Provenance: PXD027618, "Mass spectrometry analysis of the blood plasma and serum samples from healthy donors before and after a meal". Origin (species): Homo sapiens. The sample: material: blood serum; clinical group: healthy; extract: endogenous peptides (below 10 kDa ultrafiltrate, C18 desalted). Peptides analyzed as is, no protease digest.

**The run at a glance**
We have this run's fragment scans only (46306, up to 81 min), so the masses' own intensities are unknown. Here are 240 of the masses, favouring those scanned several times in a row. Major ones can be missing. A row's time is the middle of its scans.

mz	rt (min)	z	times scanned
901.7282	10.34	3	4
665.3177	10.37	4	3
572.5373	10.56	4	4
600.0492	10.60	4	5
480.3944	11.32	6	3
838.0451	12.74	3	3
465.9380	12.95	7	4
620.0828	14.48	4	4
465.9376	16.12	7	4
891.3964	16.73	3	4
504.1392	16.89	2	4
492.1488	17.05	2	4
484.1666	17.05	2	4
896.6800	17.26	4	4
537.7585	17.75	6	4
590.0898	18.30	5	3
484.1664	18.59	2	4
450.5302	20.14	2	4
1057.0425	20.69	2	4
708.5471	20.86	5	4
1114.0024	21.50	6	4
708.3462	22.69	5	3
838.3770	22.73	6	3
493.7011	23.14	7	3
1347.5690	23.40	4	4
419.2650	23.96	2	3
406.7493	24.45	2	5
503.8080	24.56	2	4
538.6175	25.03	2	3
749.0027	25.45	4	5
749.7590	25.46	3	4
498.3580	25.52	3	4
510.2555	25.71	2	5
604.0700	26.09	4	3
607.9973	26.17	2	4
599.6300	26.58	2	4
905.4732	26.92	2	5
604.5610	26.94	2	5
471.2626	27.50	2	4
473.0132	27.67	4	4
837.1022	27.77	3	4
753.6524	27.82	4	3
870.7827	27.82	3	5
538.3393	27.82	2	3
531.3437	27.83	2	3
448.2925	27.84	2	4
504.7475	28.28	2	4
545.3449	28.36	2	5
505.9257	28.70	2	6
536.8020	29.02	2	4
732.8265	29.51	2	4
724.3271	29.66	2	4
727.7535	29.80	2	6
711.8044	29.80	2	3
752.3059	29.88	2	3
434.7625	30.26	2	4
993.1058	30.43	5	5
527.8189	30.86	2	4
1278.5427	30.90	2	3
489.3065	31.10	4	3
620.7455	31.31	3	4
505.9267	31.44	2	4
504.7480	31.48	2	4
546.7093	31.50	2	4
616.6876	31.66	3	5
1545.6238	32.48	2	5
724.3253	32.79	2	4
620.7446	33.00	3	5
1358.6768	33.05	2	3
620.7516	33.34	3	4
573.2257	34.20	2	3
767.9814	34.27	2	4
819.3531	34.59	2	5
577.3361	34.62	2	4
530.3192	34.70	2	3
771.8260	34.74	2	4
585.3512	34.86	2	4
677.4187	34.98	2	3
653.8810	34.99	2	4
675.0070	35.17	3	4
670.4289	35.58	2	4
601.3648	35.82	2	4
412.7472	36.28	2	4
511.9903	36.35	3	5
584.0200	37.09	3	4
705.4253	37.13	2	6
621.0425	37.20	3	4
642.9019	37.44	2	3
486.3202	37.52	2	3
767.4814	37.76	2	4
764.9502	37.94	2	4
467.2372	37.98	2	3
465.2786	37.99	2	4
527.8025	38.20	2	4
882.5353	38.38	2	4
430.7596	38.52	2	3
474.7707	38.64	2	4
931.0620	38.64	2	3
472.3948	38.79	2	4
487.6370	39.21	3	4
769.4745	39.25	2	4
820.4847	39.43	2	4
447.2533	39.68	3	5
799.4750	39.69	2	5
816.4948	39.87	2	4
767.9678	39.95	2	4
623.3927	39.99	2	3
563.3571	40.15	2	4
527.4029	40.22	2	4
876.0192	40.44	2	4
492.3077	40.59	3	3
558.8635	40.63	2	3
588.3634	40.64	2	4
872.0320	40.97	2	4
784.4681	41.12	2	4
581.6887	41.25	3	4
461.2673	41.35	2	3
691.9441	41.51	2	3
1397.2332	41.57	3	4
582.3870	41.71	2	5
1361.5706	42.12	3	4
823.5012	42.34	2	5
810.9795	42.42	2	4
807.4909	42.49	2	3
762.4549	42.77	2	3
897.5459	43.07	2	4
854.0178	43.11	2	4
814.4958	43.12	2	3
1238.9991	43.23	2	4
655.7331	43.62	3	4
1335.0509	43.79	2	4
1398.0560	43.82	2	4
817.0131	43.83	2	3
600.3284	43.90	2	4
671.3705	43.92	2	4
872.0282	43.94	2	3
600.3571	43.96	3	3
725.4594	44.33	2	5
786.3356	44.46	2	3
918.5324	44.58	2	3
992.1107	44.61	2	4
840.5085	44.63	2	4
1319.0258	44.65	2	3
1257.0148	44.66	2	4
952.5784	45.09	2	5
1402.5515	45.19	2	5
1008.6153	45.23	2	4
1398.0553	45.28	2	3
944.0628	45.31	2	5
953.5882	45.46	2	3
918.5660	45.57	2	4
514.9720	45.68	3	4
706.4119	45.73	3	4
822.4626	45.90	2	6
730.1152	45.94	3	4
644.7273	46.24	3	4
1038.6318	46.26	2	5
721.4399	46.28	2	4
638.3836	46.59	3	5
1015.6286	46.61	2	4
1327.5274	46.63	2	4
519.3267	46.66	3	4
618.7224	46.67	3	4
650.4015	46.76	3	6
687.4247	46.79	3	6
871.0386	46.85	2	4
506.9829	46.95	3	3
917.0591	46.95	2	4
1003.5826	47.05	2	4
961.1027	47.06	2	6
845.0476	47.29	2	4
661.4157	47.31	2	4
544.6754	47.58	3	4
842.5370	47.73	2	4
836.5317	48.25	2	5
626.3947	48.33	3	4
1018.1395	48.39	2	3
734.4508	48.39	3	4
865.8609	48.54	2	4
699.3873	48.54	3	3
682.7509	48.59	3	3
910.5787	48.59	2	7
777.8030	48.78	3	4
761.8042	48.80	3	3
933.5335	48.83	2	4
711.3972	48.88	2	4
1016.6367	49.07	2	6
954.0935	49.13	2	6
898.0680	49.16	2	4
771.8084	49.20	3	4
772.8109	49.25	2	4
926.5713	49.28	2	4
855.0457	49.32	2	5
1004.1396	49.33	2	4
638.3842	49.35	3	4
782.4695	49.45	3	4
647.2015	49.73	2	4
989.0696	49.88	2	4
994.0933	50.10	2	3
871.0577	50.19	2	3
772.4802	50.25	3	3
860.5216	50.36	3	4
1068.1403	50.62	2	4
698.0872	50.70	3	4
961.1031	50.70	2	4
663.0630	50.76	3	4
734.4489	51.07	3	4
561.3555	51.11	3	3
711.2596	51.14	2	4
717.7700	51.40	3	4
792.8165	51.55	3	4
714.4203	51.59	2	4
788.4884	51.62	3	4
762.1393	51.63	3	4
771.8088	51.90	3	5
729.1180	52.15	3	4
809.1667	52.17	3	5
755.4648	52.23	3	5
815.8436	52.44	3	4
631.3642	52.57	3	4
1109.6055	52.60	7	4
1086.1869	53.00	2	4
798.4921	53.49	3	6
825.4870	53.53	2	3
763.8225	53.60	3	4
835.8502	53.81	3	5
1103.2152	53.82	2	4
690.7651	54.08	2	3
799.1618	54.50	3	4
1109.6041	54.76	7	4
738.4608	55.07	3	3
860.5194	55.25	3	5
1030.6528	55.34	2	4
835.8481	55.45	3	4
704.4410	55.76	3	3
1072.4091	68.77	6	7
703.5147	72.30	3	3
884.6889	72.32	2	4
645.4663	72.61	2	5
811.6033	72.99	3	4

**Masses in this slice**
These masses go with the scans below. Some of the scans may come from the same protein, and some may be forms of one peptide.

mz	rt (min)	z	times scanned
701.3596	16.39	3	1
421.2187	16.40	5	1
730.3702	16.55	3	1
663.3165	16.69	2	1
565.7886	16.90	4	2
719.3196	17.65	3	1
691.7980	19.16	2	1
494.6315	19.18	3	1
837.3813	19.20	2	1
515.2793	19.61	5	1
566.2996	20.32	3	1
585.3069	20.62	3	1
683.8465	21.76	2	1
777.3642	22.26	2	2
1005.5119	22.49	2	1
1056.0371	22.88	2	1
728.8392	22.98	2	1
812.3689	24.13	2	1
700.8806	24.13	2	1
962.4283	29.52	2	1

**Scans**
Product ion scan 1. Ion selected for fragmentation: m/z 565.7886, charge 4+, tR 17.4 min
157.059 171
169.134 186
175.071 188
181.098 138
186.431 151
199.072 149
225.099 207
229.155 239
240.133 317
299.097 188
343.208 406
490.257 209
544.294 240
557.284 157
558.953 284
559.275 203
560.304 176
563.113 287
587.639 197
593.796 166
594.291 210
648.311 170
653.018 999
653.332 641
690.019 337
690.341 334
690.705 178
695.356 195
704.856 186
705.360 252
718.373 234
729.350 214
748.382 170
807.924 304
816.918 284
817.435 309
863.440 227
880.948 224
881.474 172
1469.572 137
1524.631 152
Candidate peptides:
  SSEPVQHEESIRKPSPEPRA: 90%
Source protein: Tight junction protein 2 (TJP2, Q9UDY2)
Fragment matches: 653.02: y(17)^3, 343.21: y(3), 690.34: b(12)^2, 807.92: y(14)-18^2, 816.92: y(14)^2, 863.44: y(8)-18, 880.95: y(15)^2, 587.64: y(15)^3, 175.07: b(2), 881.47: y(8), 157.06: b(2)-18, 748.38: y(13)^2

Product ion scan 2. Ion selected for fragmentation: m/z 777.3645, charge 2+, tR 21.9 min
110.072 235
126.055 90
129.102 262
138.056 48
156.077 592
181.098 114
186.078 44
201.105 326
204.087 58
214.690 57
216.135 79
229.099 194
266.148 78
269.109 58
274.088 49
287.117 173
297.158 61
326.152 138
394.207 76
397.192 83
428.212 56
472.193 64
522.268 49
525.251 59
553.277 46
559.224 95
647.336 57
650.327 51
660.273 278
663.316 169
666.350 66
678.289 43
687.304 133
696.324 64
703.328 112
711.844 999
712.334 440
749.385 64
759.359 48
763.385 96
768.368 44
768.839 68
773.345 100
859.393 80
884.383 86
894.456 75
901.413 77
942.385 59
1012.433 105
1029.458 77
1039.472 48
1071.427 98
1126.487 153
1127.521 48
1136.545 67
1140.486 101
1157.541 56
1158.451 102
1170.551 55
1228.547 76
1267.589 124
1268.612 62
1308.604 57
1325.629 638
Candidate peptides:
  MPPAQQQITSGQMH: 99%
Source protein: Talin-1 (TLN1, Q9Y490)
Fragment matches: 711.84: y(13)^2, 1325.63: y(12), 156.08: y(1), 201.11: a(2), 660.27: y(6), 110.07: imm. H, 229.10: b(2), 287.12: y(2), 663.32: y(12)^2, 326.15: b(3), 1267.59: b(12), 703.33: y(13)-17^2, 1012.43: y(9)-17, 1140.49: y(10)-17, 773.35: y(7), 559.22: y(5), 884.38: y(8)-17, 397.19: b(4), 266.15: internal-PPA, 901.41: y(8), 1029.46: y(9), 1228.55: y(11), 394.21: internal-PPAQ, 894.46: b(8), 768.84: p-17^2, 666.35: internal-PAQQQI, 472.19: y(4), 1268.61: b(12) iso1, 297.16: internal-PAQ, 525.25: b(5), 269.11: y(2)-18, 1308.60: y(12)-17, 1157.54: y(10), 650.33: internal-PPAQQQ, 522.27: internal-PPAQQ, 553.28: internal-PAQQQ, 768.37: p-18^2

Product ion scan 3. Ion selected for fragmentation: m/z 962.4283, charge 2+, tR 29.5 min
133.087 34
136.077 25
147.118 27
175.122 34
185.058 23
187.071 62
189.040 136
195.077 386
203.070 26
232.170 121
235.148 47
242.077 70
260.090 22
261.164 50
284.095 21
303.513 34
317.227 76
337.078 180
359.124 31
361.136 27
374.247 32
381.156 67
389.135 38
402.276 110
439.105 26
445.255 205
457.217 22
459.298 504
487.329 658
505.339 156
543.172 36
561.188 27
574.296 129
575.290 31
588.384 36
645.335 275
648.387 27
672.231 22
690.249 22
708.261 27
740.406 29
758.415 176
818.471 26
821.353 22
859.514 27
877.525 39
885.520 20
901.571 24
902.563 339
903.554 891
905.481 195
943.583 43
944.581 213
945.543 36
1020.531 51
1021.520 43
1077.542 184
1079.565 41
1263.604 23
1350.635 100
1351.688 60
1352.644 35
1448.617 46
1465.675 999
Candidate peptides: no reliable match

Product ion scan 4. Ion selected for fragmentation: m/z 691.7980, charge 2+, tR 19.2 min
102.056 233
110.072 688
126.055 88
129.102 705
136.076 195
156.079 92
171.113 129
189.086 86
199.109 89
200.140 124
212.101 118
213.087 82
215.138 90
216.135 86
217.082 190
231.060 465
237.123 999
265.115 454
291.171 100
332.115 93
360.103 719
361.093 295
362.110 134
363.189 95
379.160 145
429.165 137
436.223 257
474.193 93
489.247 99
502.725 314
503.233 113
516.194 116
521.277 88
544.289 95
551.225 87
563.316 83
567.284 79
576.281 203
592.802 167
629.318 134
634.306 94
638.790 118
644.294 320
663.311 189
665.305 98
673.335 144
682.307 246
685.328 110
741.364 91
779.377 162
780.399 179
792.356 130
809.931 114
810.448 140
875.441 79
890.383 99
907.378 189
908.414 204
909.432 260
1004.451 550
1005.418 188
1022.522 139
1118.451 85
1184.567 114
Candidate peptides:
  TYNPDESSKPNM: 99%
Source protein: Fibrinogen gamma chain (FGG, P02679)
Fragment matches: 237.12: a(2), 1004.45: y(9), 265.12: b(2), 644.29: internal-PDESSK, 502.73: y(9)^2, 102.06: imm. E, 576.28: y(5), 136.08: imm. Y, 663.31: y(6), 907.38: y(8), 1005.42: b(9)-17, 379.16: b(3), 429.17: internal-PDES, 792.36: y(7), 516.19: internal-PDESS, 503.23: y(9)^2 iso1, 489.25: y(4), 1118.45: y(10)

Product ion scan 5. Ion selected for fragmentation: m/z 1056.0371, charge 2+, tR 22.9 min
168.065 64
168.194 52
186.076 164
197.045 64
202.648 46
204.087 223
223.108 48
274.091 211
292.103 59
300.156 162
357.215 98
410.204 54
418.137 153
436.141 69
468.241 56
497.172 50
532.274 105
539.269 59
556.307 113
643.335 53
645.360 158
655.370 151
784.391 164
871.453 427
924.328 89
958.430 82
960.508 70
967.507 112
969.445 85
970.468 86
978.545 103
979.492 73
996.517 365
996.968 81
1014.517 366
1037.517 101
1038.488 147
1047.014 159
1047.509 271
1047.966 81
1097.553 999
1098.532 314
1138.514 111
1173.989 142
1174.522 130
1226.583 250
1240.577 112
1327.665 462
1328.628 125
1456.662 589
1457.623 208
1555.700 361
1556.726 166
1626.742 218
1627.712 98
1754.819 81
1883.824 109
Candidate peptides:
  KVEQAVETEPEPELRQQT: 99%
Source protein: Apolipoprotein E (APOE, P02649)
Fragment matches: 1097.55: y(9), 1456.66: y(12), 1327.67: y(11), 871.45: y(7), 1014.52: b(9), 996.52: b(17)^2, 1555.70: y(13), 1047.51: p-17^2, 1226.58: y(10), 1626.74: y(14), 1556.73: y(13) iso1, 784.39: b(7), 300.16: internal-AVE, 1047.01: p-18^2, 645.36: y(5), 655.37: b(6), 556.31: b(5), 1240.58: b(11), 1883.82: y(16), 532.27: y(4), 357.22: b(3), 1754.82: y(15), 539.27: b(5)-17, 468.24: b(4)-17

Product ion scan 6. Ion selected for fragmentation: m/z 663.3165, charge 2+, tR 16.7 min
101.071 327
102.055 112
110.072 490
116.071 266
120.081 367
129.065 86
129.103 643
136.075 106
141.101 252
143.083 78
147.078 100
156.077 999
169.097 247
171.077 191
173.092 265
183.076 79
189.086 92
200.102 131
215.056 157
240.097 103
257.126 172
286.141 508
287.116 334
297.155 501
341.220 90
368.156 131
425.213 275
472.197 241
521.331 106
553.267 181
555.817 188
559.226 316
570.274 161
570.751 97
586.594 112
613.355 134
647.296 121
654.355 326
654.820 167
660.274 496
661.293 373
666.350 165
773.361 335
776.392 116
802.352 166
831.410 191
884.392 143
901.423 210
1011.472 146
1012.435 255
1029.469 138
Relative to scan 2, the neutral mass is about 228.10 Da lighter. Shared peaks include that scan's y(1), y(2), y(4), y(5), y(6), y(7), y(8) and y(9). Moved by the same mass: that scan's b(4) to 169.10 (b(2) here), b(5) to 297.16 (b(3) here), b(8) to 666.35 (b(6) here).
Candidate peptides:
  PAQQQITSGQMH: 99%
Source protein: Talin-1 (TLN1, Q9Y490)
Fragment matches: 156.08: y(1), 297.16: b(3), 660.27: y(6), 110.07: imm. H, 773.36: y(7), 287.12: y(2), 101.07: imm. Q, 559.23: y(5), 425.21: b(4), 1012.44: y(9)-17, 141.10: a(2), 169.10: b(2), 472.20: y(4), 901.42: y(8), 171.08: internal-TS-18, 553.27: b(5), 257.13: internal-QQ, 666.35: b(6), 570.27: y(10)-18^2, 1011.47: y(9)-18, 884.39: y(8)-17, 1029.47: y(9), 200.10: internal-AQ, 570.75: y(10)-17^2, 189.09: internal-TS

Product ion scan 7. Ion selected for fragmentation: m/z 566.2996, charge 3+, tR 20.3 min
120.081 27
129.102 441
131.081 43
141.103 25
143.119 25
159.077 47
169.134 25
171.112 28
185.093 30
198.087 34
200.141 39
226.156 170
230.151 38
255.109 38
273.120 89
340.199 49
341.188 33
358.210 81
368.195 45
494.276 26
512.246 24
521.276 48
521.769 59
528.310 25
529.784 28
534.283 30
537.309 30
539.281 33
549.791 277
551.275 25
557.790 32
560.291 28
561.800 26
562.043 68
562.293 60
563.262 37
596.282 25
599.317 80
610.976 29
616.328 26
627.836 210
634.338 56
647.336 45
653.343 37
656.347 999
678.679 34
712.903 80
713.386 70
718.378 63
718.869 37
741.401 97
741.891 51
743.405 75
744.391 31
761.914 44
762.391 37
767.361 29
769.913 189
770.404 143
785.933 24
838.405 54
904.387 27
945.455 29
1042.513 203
Candidate peptides:
  GTGGIGGVGGTGGVGNRAPR: 90%
Source protein: Multimerin-1 (MMRN1, Q13201)
Fragment matches: 656.35: b(9), 549.79: y(12)^2, 627.84: y(14)^2, 769.91: y(18)^2, 770.40: y(18)^2 iso1, 741.40: y(17)^2, 273.12: b(4), 599.32: b(8), 712.90: y(16)^2, 521.77: y(11)^2 iso1, 741.89: y(17)^2 iso1, 521.28: y(11)^2, 159.08: b(2), 368.20: b(5)-18, 647.34: y(15)-18^2, 131.08: a(2), 255.11: b(4)-18, 653.34: y(6)-17, 198.09: b(3)-18, 171.11: internal-GI, 560.29: p-18^3, 143.12: internal-GI-28

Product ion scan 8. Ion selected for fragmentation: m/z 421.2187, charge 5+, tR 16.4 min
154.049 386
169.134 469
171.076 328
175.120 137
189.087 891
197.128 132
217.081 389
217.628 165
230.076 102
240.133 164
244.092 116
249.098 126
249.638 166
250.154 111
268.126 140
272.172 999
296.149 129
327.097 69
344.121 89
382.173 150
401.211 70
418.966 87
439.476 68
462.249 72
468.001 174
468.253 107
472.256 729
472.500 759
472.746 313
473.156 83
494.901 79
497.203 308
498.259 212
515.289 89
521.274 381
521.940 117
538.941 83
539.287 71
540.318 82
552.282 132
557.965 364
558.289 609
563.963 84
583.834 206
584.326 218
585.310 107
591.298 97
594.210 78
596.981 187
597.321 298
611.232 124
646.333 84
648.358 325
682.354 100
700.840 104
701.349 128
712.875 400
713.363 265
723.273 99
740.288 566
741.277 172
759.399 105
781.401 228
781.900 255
Candidate peptides:
  SEPVQHEESIRKPSPEPR: 99%
Source protein: Tight junction protein 2 (TJP2, Q9UDY2)
Fragment matches: 272.17: y(2), 189.09: a(2), 712.88: y(12)^2, 217.08: b(2), 521.27: y(13)^3, 648.36: y(11)^2, 597.32: y(15)^3 iso1, 781.90: y(13)^2 iso1, 781.40: y(13)^2, 584.33: y(10)^2 iso1, 498.26: y(4), 583.83: y(10)^2, 596.98: y(15)^3, 249.64: y(4)^2, 175.12: y(1), 701.35: p^3, 585.31: y(5), 759.40: b(13)^2, 682.35: y(6), 563.96: y(14)^3, 540.32: y(9)^2, 462.25: internal-PVQH, 401.21: y(3)

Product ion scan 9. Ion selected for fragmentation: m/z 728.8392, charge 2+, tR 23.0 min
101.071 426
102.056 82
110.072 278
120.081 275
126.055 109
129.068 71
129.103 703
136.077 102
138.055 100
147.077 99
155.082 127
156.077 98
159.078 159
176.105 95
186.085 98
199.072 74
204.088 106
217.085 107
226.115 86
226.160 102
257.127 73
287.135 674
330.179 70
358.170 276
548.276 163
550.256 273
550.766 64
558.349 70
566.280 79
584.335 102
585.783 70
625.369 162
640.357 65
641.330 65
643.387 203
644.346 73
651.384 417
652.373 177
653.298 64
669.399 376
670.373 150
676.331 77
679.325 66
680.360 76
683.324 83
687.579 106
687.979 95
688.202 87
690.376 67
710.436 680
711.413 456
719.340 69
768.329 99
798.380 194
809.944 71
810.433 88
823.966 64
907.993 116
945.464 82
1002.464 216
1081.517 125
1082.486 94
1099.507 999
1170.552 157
Candidate peptides:
  TGQAPGFSYTDANK: 98%
Source protein: Cytochrome c (CYCS, P62894, Bos taurus), a common contaminant
Fragment matches: 1099.51: y(10), 129.10: y(1)-18, 287.14: b(3), 101.07: imm. Q, 358.17: b(4), 120.08: imm. F, 550.26: y(10)^2, 1002.46: y(9), 798.38: y(7), 548.28: y(5), 159.08: b(2), 1170.55: y(11), 1081.52: y(10)-18, 136.08: imm. Y, 1082.49: y(10)-17, 945.46: y(8), 257.13: internal-GQA, 585.78: y(11)^2, 330.18: a(4), 641.33: b(7)-18, 550.77: y(10)^2 iso1, 653.30: internal-PGFSYT

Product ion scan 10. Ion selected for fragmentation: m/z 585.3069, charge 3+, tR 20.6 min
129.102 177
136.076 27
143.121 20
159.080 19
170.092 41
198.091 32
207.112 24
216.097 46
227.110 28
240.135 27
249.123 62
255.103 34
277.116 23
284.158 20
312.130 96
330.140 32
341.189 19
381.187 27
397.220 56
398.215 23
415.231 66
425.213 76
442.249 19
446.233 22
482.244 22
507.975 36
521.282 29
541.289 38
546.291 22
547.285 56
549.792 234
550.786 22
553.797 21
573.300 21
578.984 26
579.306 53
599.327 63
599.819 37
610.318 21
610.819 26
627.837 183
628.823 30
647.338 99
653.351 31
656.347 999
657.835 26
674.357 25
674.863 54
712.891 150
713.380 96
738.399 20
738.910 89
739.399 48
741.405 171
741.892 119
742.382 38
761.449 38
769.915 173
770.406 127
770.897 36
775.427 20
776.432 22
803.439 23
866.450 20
Against scan 7, the neutral mass is about 57.02 Da heavier. Shared peaks include scan 7's y(11)^2, y(12)^2, y(14)^2, y(16)^2, y(17)^2 and y(18)^2. Shifted by that mass: that scan's b(2) to 216.10 (b(3) here), b(4) to 330.14 (b(5) here), b(8) to 656.35 (b(9) here).
Candidate peptides:
  GGTGGIGGVGGTGGVGNRAPR: 99%
Source protein: Multimerin-1 (MMRN1, Q13201)
Fragment matches: 656.35: b(9), 549.79: y(12)^2, 627.84: y(14)^2, 769.92: y(18)^2, 741.41: y(17)^2, 712.89: y(16)^2, 770.41: y(18)^2 iso1, 741.89: b(19)^2, 647.34: y(15)-18^2, 312.13: b(5)-18, 425.21: b(6)-18, 599.33: y(13)^2, 579.31: p-18^3, 216.10: b(3), 541.29: y(12)-17^2, 742.38: b(19)^2 iso1, 599.82: y(13)^2 iso1, 770.90: y(18)^2 iso2, 255.10: b(4)-18, 330.14: b(5), 198.09: b(3)-18, 653.35: y(6)-17, 521.28: y(11)^2, 482.24: b(7)-18, 866.45: y(9)-17, 442.25: y(9)^2, 159.08: internal-GT

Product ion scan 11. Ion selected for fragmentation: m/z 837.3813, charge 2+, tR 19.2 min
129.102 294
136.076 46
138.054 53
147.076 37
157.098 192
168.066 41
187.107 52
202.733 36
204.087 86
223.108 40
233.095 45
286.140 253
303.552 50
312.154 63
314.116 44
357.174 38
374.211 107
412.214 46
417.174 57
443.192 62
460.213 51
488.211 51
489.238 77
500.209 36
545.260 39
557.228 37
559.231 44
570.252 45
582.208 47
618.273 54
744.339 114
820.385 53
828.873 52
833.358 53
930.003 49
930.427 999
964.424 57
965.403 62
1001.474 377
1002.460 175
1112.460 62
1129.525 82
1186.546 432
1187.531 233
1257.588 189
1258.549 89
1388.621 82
Candidate peptides:
  GVEMAGQAPSQEDRAQ: 99%
Source protein: Talin-1 (TLN1, Q9Y490)
Fragment matches: 930.43: y(8), 1186.55: y(11), 1001.47: y(9), 129.10: a(2), 286.14: b(3), 1187.53: y(11) iso1, 157.10: b(2), 1257.59: y(12), 744.34: b(8), 374.21: y(3), 1129.53: y(10), 1388.62: y(13), 489.24: y(4), 1112.46: y(10)-17, 417.17: b(4), 618.27: y(5), 833.36: y(7), 828.87: p-17^2, 488.21: b(5), 147.08: y(1), 557.23: internal-PSQED

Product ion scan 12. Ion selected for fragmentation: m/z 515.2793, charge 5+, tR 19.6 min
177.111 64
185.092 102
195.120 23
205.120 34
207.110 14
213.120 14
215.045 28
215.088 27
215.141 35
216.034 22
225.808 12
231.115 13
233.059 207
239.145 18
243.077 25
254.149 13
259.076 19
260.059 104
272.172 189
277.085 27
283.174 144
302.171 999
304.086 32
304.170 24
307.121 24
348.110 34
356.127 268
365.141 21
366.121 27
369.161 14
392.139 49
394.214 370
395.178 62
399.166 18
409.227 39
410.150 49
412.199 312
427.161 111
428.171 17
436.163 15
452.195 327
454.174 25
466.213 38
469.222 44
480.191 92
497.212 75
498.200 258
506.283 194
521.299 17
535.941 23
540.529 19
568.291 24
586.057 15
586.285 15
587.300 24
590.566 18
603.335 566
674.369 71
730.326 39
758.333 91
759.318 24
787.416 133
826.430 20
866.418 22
Candidate peptides:
  AEVGVFVQRLRGLMNDIAAFPAPT: 25%
  anything else: 75%
Source protein: Enoyl-CoA hydratase domain-containing protein 2, mitochondrial (ECHDC2, Q86YB7), if the peptide is right
Fragment matches: 603.34: b(6), 787.42: y(8), 674.37: y(7)

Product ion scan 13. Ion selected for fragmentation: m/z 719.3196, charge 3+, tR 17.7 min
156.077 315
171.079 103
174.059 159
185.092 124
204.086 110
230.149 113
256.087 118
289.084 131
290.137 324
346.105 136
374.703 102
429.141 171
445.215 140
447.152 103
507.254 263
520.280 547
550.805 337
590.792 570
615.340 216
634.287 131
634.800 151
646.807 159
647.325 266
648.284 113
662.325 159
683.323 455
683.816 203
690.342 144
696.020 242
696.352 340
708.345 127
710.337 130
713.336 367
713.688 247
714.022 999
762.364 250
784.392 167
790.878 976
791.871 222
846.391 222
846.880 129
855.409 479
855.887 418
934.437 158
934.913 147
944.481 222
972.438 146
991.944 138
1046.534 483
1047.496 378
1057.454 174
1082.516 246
Candidate peptides:
  [+42.0106]-MDGTEGSAGQPGPAERSHRSS: 90%
Source protein: FERM domain-containing protein 8 (FRMD8, Q9BZ67)
Fragment matches: 790.88: y(16)^2, 590.79: y(11)^2, 855.41: y(17)^2, 683.32: y(13)^2, 762.36: y(15)^2, 846.39: y(17)-18^2, 683.82: y(13)^2 iso1, 429.14: b(4)-18, 174.06: b(1), 934.44: y(19)^2, 991.94: y(20)^2, 346.11: b(3), 289.08: b(2), 710.34: y(14)-17^2, 846.88: y(17)-17^2, 447.15: b(4)

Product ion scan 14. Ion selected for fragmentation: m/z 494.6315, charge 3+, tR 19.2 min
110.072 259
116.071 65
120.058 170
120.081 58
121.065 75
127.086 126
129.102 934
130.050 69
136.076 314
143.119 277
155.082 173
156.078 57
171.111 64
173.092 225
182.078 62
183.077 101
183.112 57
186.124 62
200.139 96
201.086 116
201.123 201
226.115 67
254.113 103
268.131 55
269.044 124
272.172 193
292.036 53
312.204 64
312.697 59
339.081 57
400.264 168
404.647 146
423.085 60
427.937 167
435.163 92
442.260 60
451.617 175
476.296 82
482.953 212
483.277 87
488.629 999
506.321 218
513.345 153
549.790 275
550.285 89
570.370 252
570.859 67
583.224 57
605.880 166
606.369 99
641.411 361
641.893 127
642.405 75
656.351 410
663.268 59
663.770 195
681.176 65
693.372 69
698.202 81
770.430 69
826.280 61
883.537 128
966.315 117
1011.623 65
Candidate peptides:
  EAAAKKLEQLKPR: 99%
Source protein: Talin-1 (TLN1, Q9Y490) (or a close relative)
Fragment matches: 488.63: p-18^3, 641.41: y(5), 570.37: y(9)^2, 173.09: a(2), 506.32: y(8)^2, 272.17: y(2), 451.62: y(12)^3, 400.26: y(3), 427.94: y(11)^3, 605.88: b(11)^2, 513.35: y(4), 883.54: y(7), 201.09: b(2), 254.11: b(3)-18, 183.08: b(2)-18, 642.41: y(5) iso1, 770.43: y(6), 1011.62: y(8), 442.26: y(7)^2, 312.70: y(5)-17^2

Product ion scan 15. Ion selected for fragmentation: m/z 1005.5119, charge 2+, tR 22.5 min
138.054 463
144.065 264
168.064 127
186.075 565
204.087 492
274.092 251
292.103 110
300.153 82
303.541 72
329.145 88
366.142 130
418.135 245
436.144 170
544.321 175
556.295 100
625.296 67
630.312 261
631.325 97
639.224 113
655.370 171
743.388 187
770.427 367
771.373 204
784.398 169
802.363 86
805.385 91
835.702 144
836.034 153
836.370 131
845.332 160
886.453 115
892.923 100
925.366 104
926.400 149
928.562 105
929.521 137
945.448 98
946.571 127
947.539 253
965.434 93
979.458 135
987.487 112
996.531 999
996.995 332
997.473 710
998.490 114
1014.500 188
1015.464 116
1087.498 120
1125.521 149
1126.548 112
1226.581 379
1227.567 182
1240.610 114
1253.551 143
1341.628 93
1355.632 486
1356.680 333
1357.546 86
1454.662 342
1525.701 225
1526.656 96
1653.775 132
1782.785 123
Against scan 5, the neutral mass is about 101.05 Da lighter. Recurring here: that scan's b(5), b(6), b(7) and b(9). Moved by the same mass: that scan's y(5) to 544.32 (y(4) here), y(10) to 1125.52 (y(9) here), y(12) to 1355.63 (y(11) here), y(13) to 1454.66 (y(12) here), y(14) to 1525.70 (y(13) here).
Candidate peptides:
  KVEQAVETEPEPELRQQ: 99%
Source protein: Apolipoprotein E (APOE, P02649)
Fragment matches: 996.53: y(8), 997.47: b(9)-17, 1355.63: y(11), 1226.58: y(10), 770.43: y(6), 1454.66: y(12), 997.00: p-17^2, 1525.70: y(13), 1014.50: b(9), 1227.57: y(10) iso1, 544.32: y(4), 655.37: b(6), 784.40: b(7), 1125.52: y(9), 979.46: y(8)-17, 1653.78: y(14), 1782.79: y(15), 998.49: b(9)-17 iso1, 1240.61: b(11), 556.30: b(5), 329.15: internal-EQA, 300.15: internal-AVE

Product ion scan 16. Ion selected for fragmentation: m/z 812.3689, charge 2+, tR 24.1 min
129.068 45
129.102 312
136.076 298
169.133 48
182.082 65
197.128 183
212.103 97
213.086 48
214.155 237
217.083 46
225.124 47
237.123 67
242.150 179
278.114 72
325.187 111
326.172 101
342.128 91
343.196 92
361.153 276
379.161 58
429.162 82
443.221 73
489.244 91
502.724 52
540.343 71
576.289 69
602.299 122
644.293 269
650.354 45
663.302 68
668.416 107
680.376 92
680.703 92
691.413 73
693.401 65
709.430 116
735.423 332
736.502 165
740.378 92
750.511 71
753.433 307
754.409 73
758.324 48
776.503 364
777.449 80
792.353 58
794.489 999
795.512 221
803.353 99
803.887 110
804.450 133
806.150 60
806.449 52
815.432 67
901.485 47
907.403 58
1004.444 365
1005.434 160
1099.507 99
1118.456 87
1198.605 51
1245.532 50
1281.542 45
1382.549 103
Relative to scan 4, this peptide measures about 241.14 Da heavier. Shared peaks include that scan's y(4), y(5), y(6), y(7), y(9), y(9)^2 and y(10).
Candidate peptides:
  QLTYNPDESSKPNM: 99%
Source protein: Fibrinogen gamma chain (FGG, P02679)
Fragment matches: 1004.44: y(9), 136.08: imm. Y, 361.15: y(3), 644.29: internal-PDESSK, 214.16: a(2), 242.15: b(2), 1005.43: y(9) iso1, 602.30: b(5)-18, 325.19: b(3)-18, 803.89: p-17^2, 1382.55: y(12), 326.17: b(3)-17, 803.35: p-18^2, 343.20: b(3), 342.13: internal-PDE, 489.24: y(4), 1118.46: y(10), 429.16: internal-PDES, 576.29: y(5), 663.30: y(6), 379.16: internal-TYN, 792.35: y(7), 907.40: y(8), 502.72: y(9)^2, 1245.53: b(11)-18, 225.12: b(2)-17, 1281.54: y(11)

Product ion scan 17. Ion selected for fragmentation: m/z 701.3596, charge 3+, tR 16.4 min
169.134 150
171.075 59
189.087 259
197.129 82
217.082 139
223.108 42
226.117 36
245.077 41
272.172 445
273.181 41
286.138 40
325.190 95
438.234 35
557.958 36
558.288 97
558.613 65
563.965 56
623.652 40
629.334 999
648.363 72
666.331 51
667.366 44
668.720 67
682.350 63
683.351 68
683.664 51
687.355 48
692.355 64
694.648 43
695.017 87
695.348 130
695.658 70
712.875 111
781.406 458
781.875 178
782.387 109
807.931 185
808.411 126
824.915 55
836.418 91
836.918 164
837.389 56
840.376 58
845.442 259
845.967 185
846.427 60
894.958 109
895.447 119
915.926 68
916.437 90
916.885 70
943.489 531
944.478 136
Same neutral mass as scan 8, in a different charge state and at about the same time. Recurring here: that scan's b(2), y(2), y(6), y(11)^2, y(12)^2 and y(13)^2.
Candidate peptides:
  SEPVQHEESIRKPSPEPR: 90%
Source protein: Tight junction protein 2 (TJP2, Q9UDY2)
Fragment matches: 629.33: y(16)^3, 943.49: y(16)^2, 781.41: y(13)^2, 272.17: y(2), 845.44: y(14)^2, 189.09: a(2), 836.92: y(14)-17^2, 169.13: internal-PV-28, 217.08: b(2), 695.35: p-18^3, 895.45: y(15)^2 iso1, 712.88: y(12)^2, 894.96: y(15)^2, 325.19: internal-PVQ, 836.42: y(14)-18^2, 916.44: b(16)^2 iso1, 197.13: internal-PV, 648.36: y(11)^2, 695.66: p-17^3, 915.93: b(16)^2, 682.35: y(6), 273.18: y(2) iso1, 286.14: a(3)

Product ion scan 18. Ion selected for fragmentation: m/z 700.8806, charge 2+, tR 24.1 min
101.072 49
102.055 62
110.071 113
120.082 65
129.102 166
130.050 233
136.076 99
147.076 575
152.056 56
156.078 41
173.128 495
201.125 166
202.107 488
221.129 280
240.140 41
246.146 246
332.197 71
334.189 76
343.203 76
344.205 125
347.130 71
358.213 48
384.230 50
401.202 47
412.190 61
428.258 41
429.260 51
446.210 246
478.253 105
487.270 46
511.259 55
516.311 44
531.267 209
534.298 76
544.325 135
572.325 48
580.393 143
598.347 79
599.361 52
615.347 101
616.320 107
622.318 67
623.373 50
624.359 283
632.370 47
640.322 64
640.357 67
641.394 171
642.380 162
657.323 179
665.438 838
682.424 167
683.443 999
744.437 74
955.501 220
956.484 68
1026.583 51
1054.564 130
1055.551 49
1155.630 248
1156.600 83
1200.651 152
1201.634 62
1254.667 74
Candidate peptides:
  TVPVHPLPQGEVQ: 99%
Source protein: Actin-binding protein WASF1 (WASF1, Q92558)
Fragment matches: 147.08: y(1), 173.13: a(2), 1155.63: b(11), 246.15: y(2), 130.05: y(1)-17, 657.32: y(6), 201.13: b(2), 1200.65: y(11), 544.33: internal-PVHPL, 110.07: imm. H, 334.19: internal-PVH, 534.30: b(5), 744.44: b(7), 1254.67: b(12), 622.32: internal-PLPQGE, 1201.63: y(11) iso1, 102.06: imm. E, 412.19: internal-PQGE, 511.26: internal-PQGEV, 1026.58: b(10), 101.07: imm. Q, 516.31: b(5)-18

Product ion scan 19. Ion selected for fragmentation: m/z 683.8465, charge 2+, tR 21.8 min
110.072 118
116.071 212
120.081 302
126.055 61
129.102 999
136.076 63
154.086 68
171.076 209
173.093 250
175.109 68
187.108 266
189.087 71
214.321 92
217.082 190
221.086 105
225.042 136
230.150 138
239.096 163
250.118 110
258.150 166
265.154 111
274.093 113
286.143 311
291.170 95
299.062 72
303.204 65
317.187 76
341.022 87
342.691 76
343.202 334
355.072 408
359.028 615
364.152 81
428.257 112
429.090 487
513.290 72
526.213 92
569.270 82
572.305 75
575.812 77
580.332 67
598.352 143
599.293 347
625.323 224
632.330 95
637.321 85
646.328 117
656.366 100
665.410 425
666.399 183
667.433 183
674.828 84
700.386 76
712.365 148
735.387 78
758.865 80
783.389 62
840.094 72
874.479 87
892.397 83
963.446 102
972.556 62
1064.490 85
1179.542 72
Candidate peptides:
  TDFEGKDVATKVG: 90%
Source protein: Zinc finger protein 185 (ZNF185, O15231)
Fragment matches: 120.08: imm. F, 217.08: b(2), 646.33: b(12)^2, 963.45: b(9), 1064.49: b(10), 637.32: b(12)-18^2, 674.83: p-18^2, 892.40: b(8), 364.15: b(3), 575.81: y(11)^2, 189.09: a(2), 175.11: y(2), 303.20: y(3)

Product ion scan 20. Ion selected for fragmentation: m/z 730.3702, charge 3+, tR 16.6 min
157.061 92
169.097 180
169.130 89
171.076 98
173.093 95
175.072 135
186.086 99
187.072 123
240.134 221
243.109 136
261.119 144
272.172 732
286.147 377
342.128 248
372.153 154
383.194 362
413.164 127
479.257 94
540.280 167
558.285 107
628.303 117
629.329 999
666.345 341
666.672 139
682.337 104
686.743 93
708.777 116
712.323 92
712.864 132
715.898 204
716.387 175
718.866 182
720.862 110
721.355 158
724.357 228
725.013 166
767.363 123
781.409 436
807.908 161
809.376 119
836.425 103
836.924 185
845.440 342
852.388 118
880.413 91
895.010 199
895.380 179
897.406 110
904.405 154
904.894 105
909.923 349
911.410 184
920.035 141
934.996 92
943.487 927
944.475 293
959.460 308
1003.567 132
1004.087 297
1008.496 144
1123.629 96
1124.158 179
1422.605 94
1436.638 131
Compared with scan 1, this peptide measures about 71.04 Da lighter. The peaks in common include scan 1's b(2). Moved by the same mass, divided by the ion's charge: that scan's y(3) to 272.17 (y(2) here), y(13)^2 to 712.86 (y(12)^2 here), y(14)^2 to 781.41 (y(13)^2 here), y(15)^2 to 845.44 (y(14)^2 here), y(17)^3 to 629.33 (y(16)^3 here).
Candidate peptides:
  SSEPVQHEESIRKPSPEPR: 90%
Source protein: Tight junction protein 2 (TJP2, Q9UDY2)
Fragment matches: 629.33: y(16)^3, 943.49: y(16)^2, 272.17: y(2), 781.41: y(13)^2, 383.19: b(7)^2, 845.44: y(14)^2, 959.46: b(17)^2, 724.36: p-18^3, 836.92: y(14)-17^2, 175.07: b(2), 712.86: y(12)^2, 628.30: b(6), 682.34: y(6), 836.43: y(14)-18^2, 935.00: y(16)-17^2, 157.06: b(2)-18

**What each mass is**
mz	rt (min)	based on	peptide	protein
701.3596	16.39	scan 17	SEPVQHEESIRKPSPEPR	TJP2
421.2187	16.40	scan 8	SEPVQHEESIRKPSPEPR	TJP2
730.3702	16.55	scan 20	SSEPVQHEESIRKPSPEPR	TJP2
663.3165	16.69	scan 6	PAQQQITSGQMH	TLN1
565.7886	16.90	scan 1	SSEPVQHEESIRKPSPEPRA	TJP2
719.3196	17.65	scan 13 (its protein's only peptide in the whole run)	[+42.0106]-MDGTEGSAGQPGPAERSHRSS	FRMD8 (rests on one peptide)
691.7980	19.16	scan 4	TYNPDESSKPNM	FGG
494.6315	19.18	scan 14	EAAAKKLEQLKPR	TLN1 (or a close relative)
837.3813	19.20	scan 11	GVEMAGQAPSQEDRAQ	TLN1
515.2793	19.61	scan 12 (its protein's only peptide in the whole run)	AEVGVFVQRLRGLMNDIAAFPAPT (only a guess)	ECHDC2, if the peptide is right (rests on one peptide)
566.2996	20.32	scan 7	GTGGIGGVGGTGGVGNRAPR	MMRN1
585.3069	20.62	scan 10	GGTGGIGGVGGTGGVGNRAPR	MMRN1
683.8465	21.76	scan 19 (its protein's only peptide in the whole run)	TDFEGKDVATKVG	ZNF185 (rests on one peptide)
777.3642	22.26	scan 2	MPPAQQQITSGQMH	TLN1
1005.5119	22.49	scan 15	KVEQAVETEPEPELRQQ	APOE
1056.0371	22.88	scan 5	KVEQAVETEPEPELRQQT	APOE
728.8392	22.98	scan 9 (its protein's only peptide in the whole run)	TGQAPGFSYTDANK	CYCS of Bos taurus, a contaminant (rests on one peptide)
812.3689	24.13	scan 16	QLTYNPDESSKPNM	FGG
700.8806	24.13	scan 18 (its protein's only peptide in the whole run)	TVPVHPLPQGEVQ	WASF1 (rests on one peptide)
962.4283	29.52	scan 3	unknown	-

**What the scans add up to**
- Scans 1, 8, 17 and 20: 3 peptides of Tight junction protein 2 (TJP2, Q9UDY2). These scans cover residues 952-971 of its 1190 residues.
- Scans 2, 6, 11 and 14: 4 peptides of Talin-1 (TLN1, Q9Y490). These scans cover residues 468-481, 1285-1300 and 2317-2329 of its 2541 residues. 1 of the peptides could also come from a close relative.
- Scans 4 and 16: 2 peptides of Fibrinogen gamma chain (FGG, P02679). These scans cover residues 91-104 of its 453 residues.
- Scans 5 and 15: 2 peptides of Apolipoprotein E (APOE, P02649). These scans cover residues 19-36 of its 317 residues.
- Scans 7 and 10: 2 peptides of Multimerin-1 (MMRN1, Q13201). These scans cover residues 160-180 of its 1228 residues.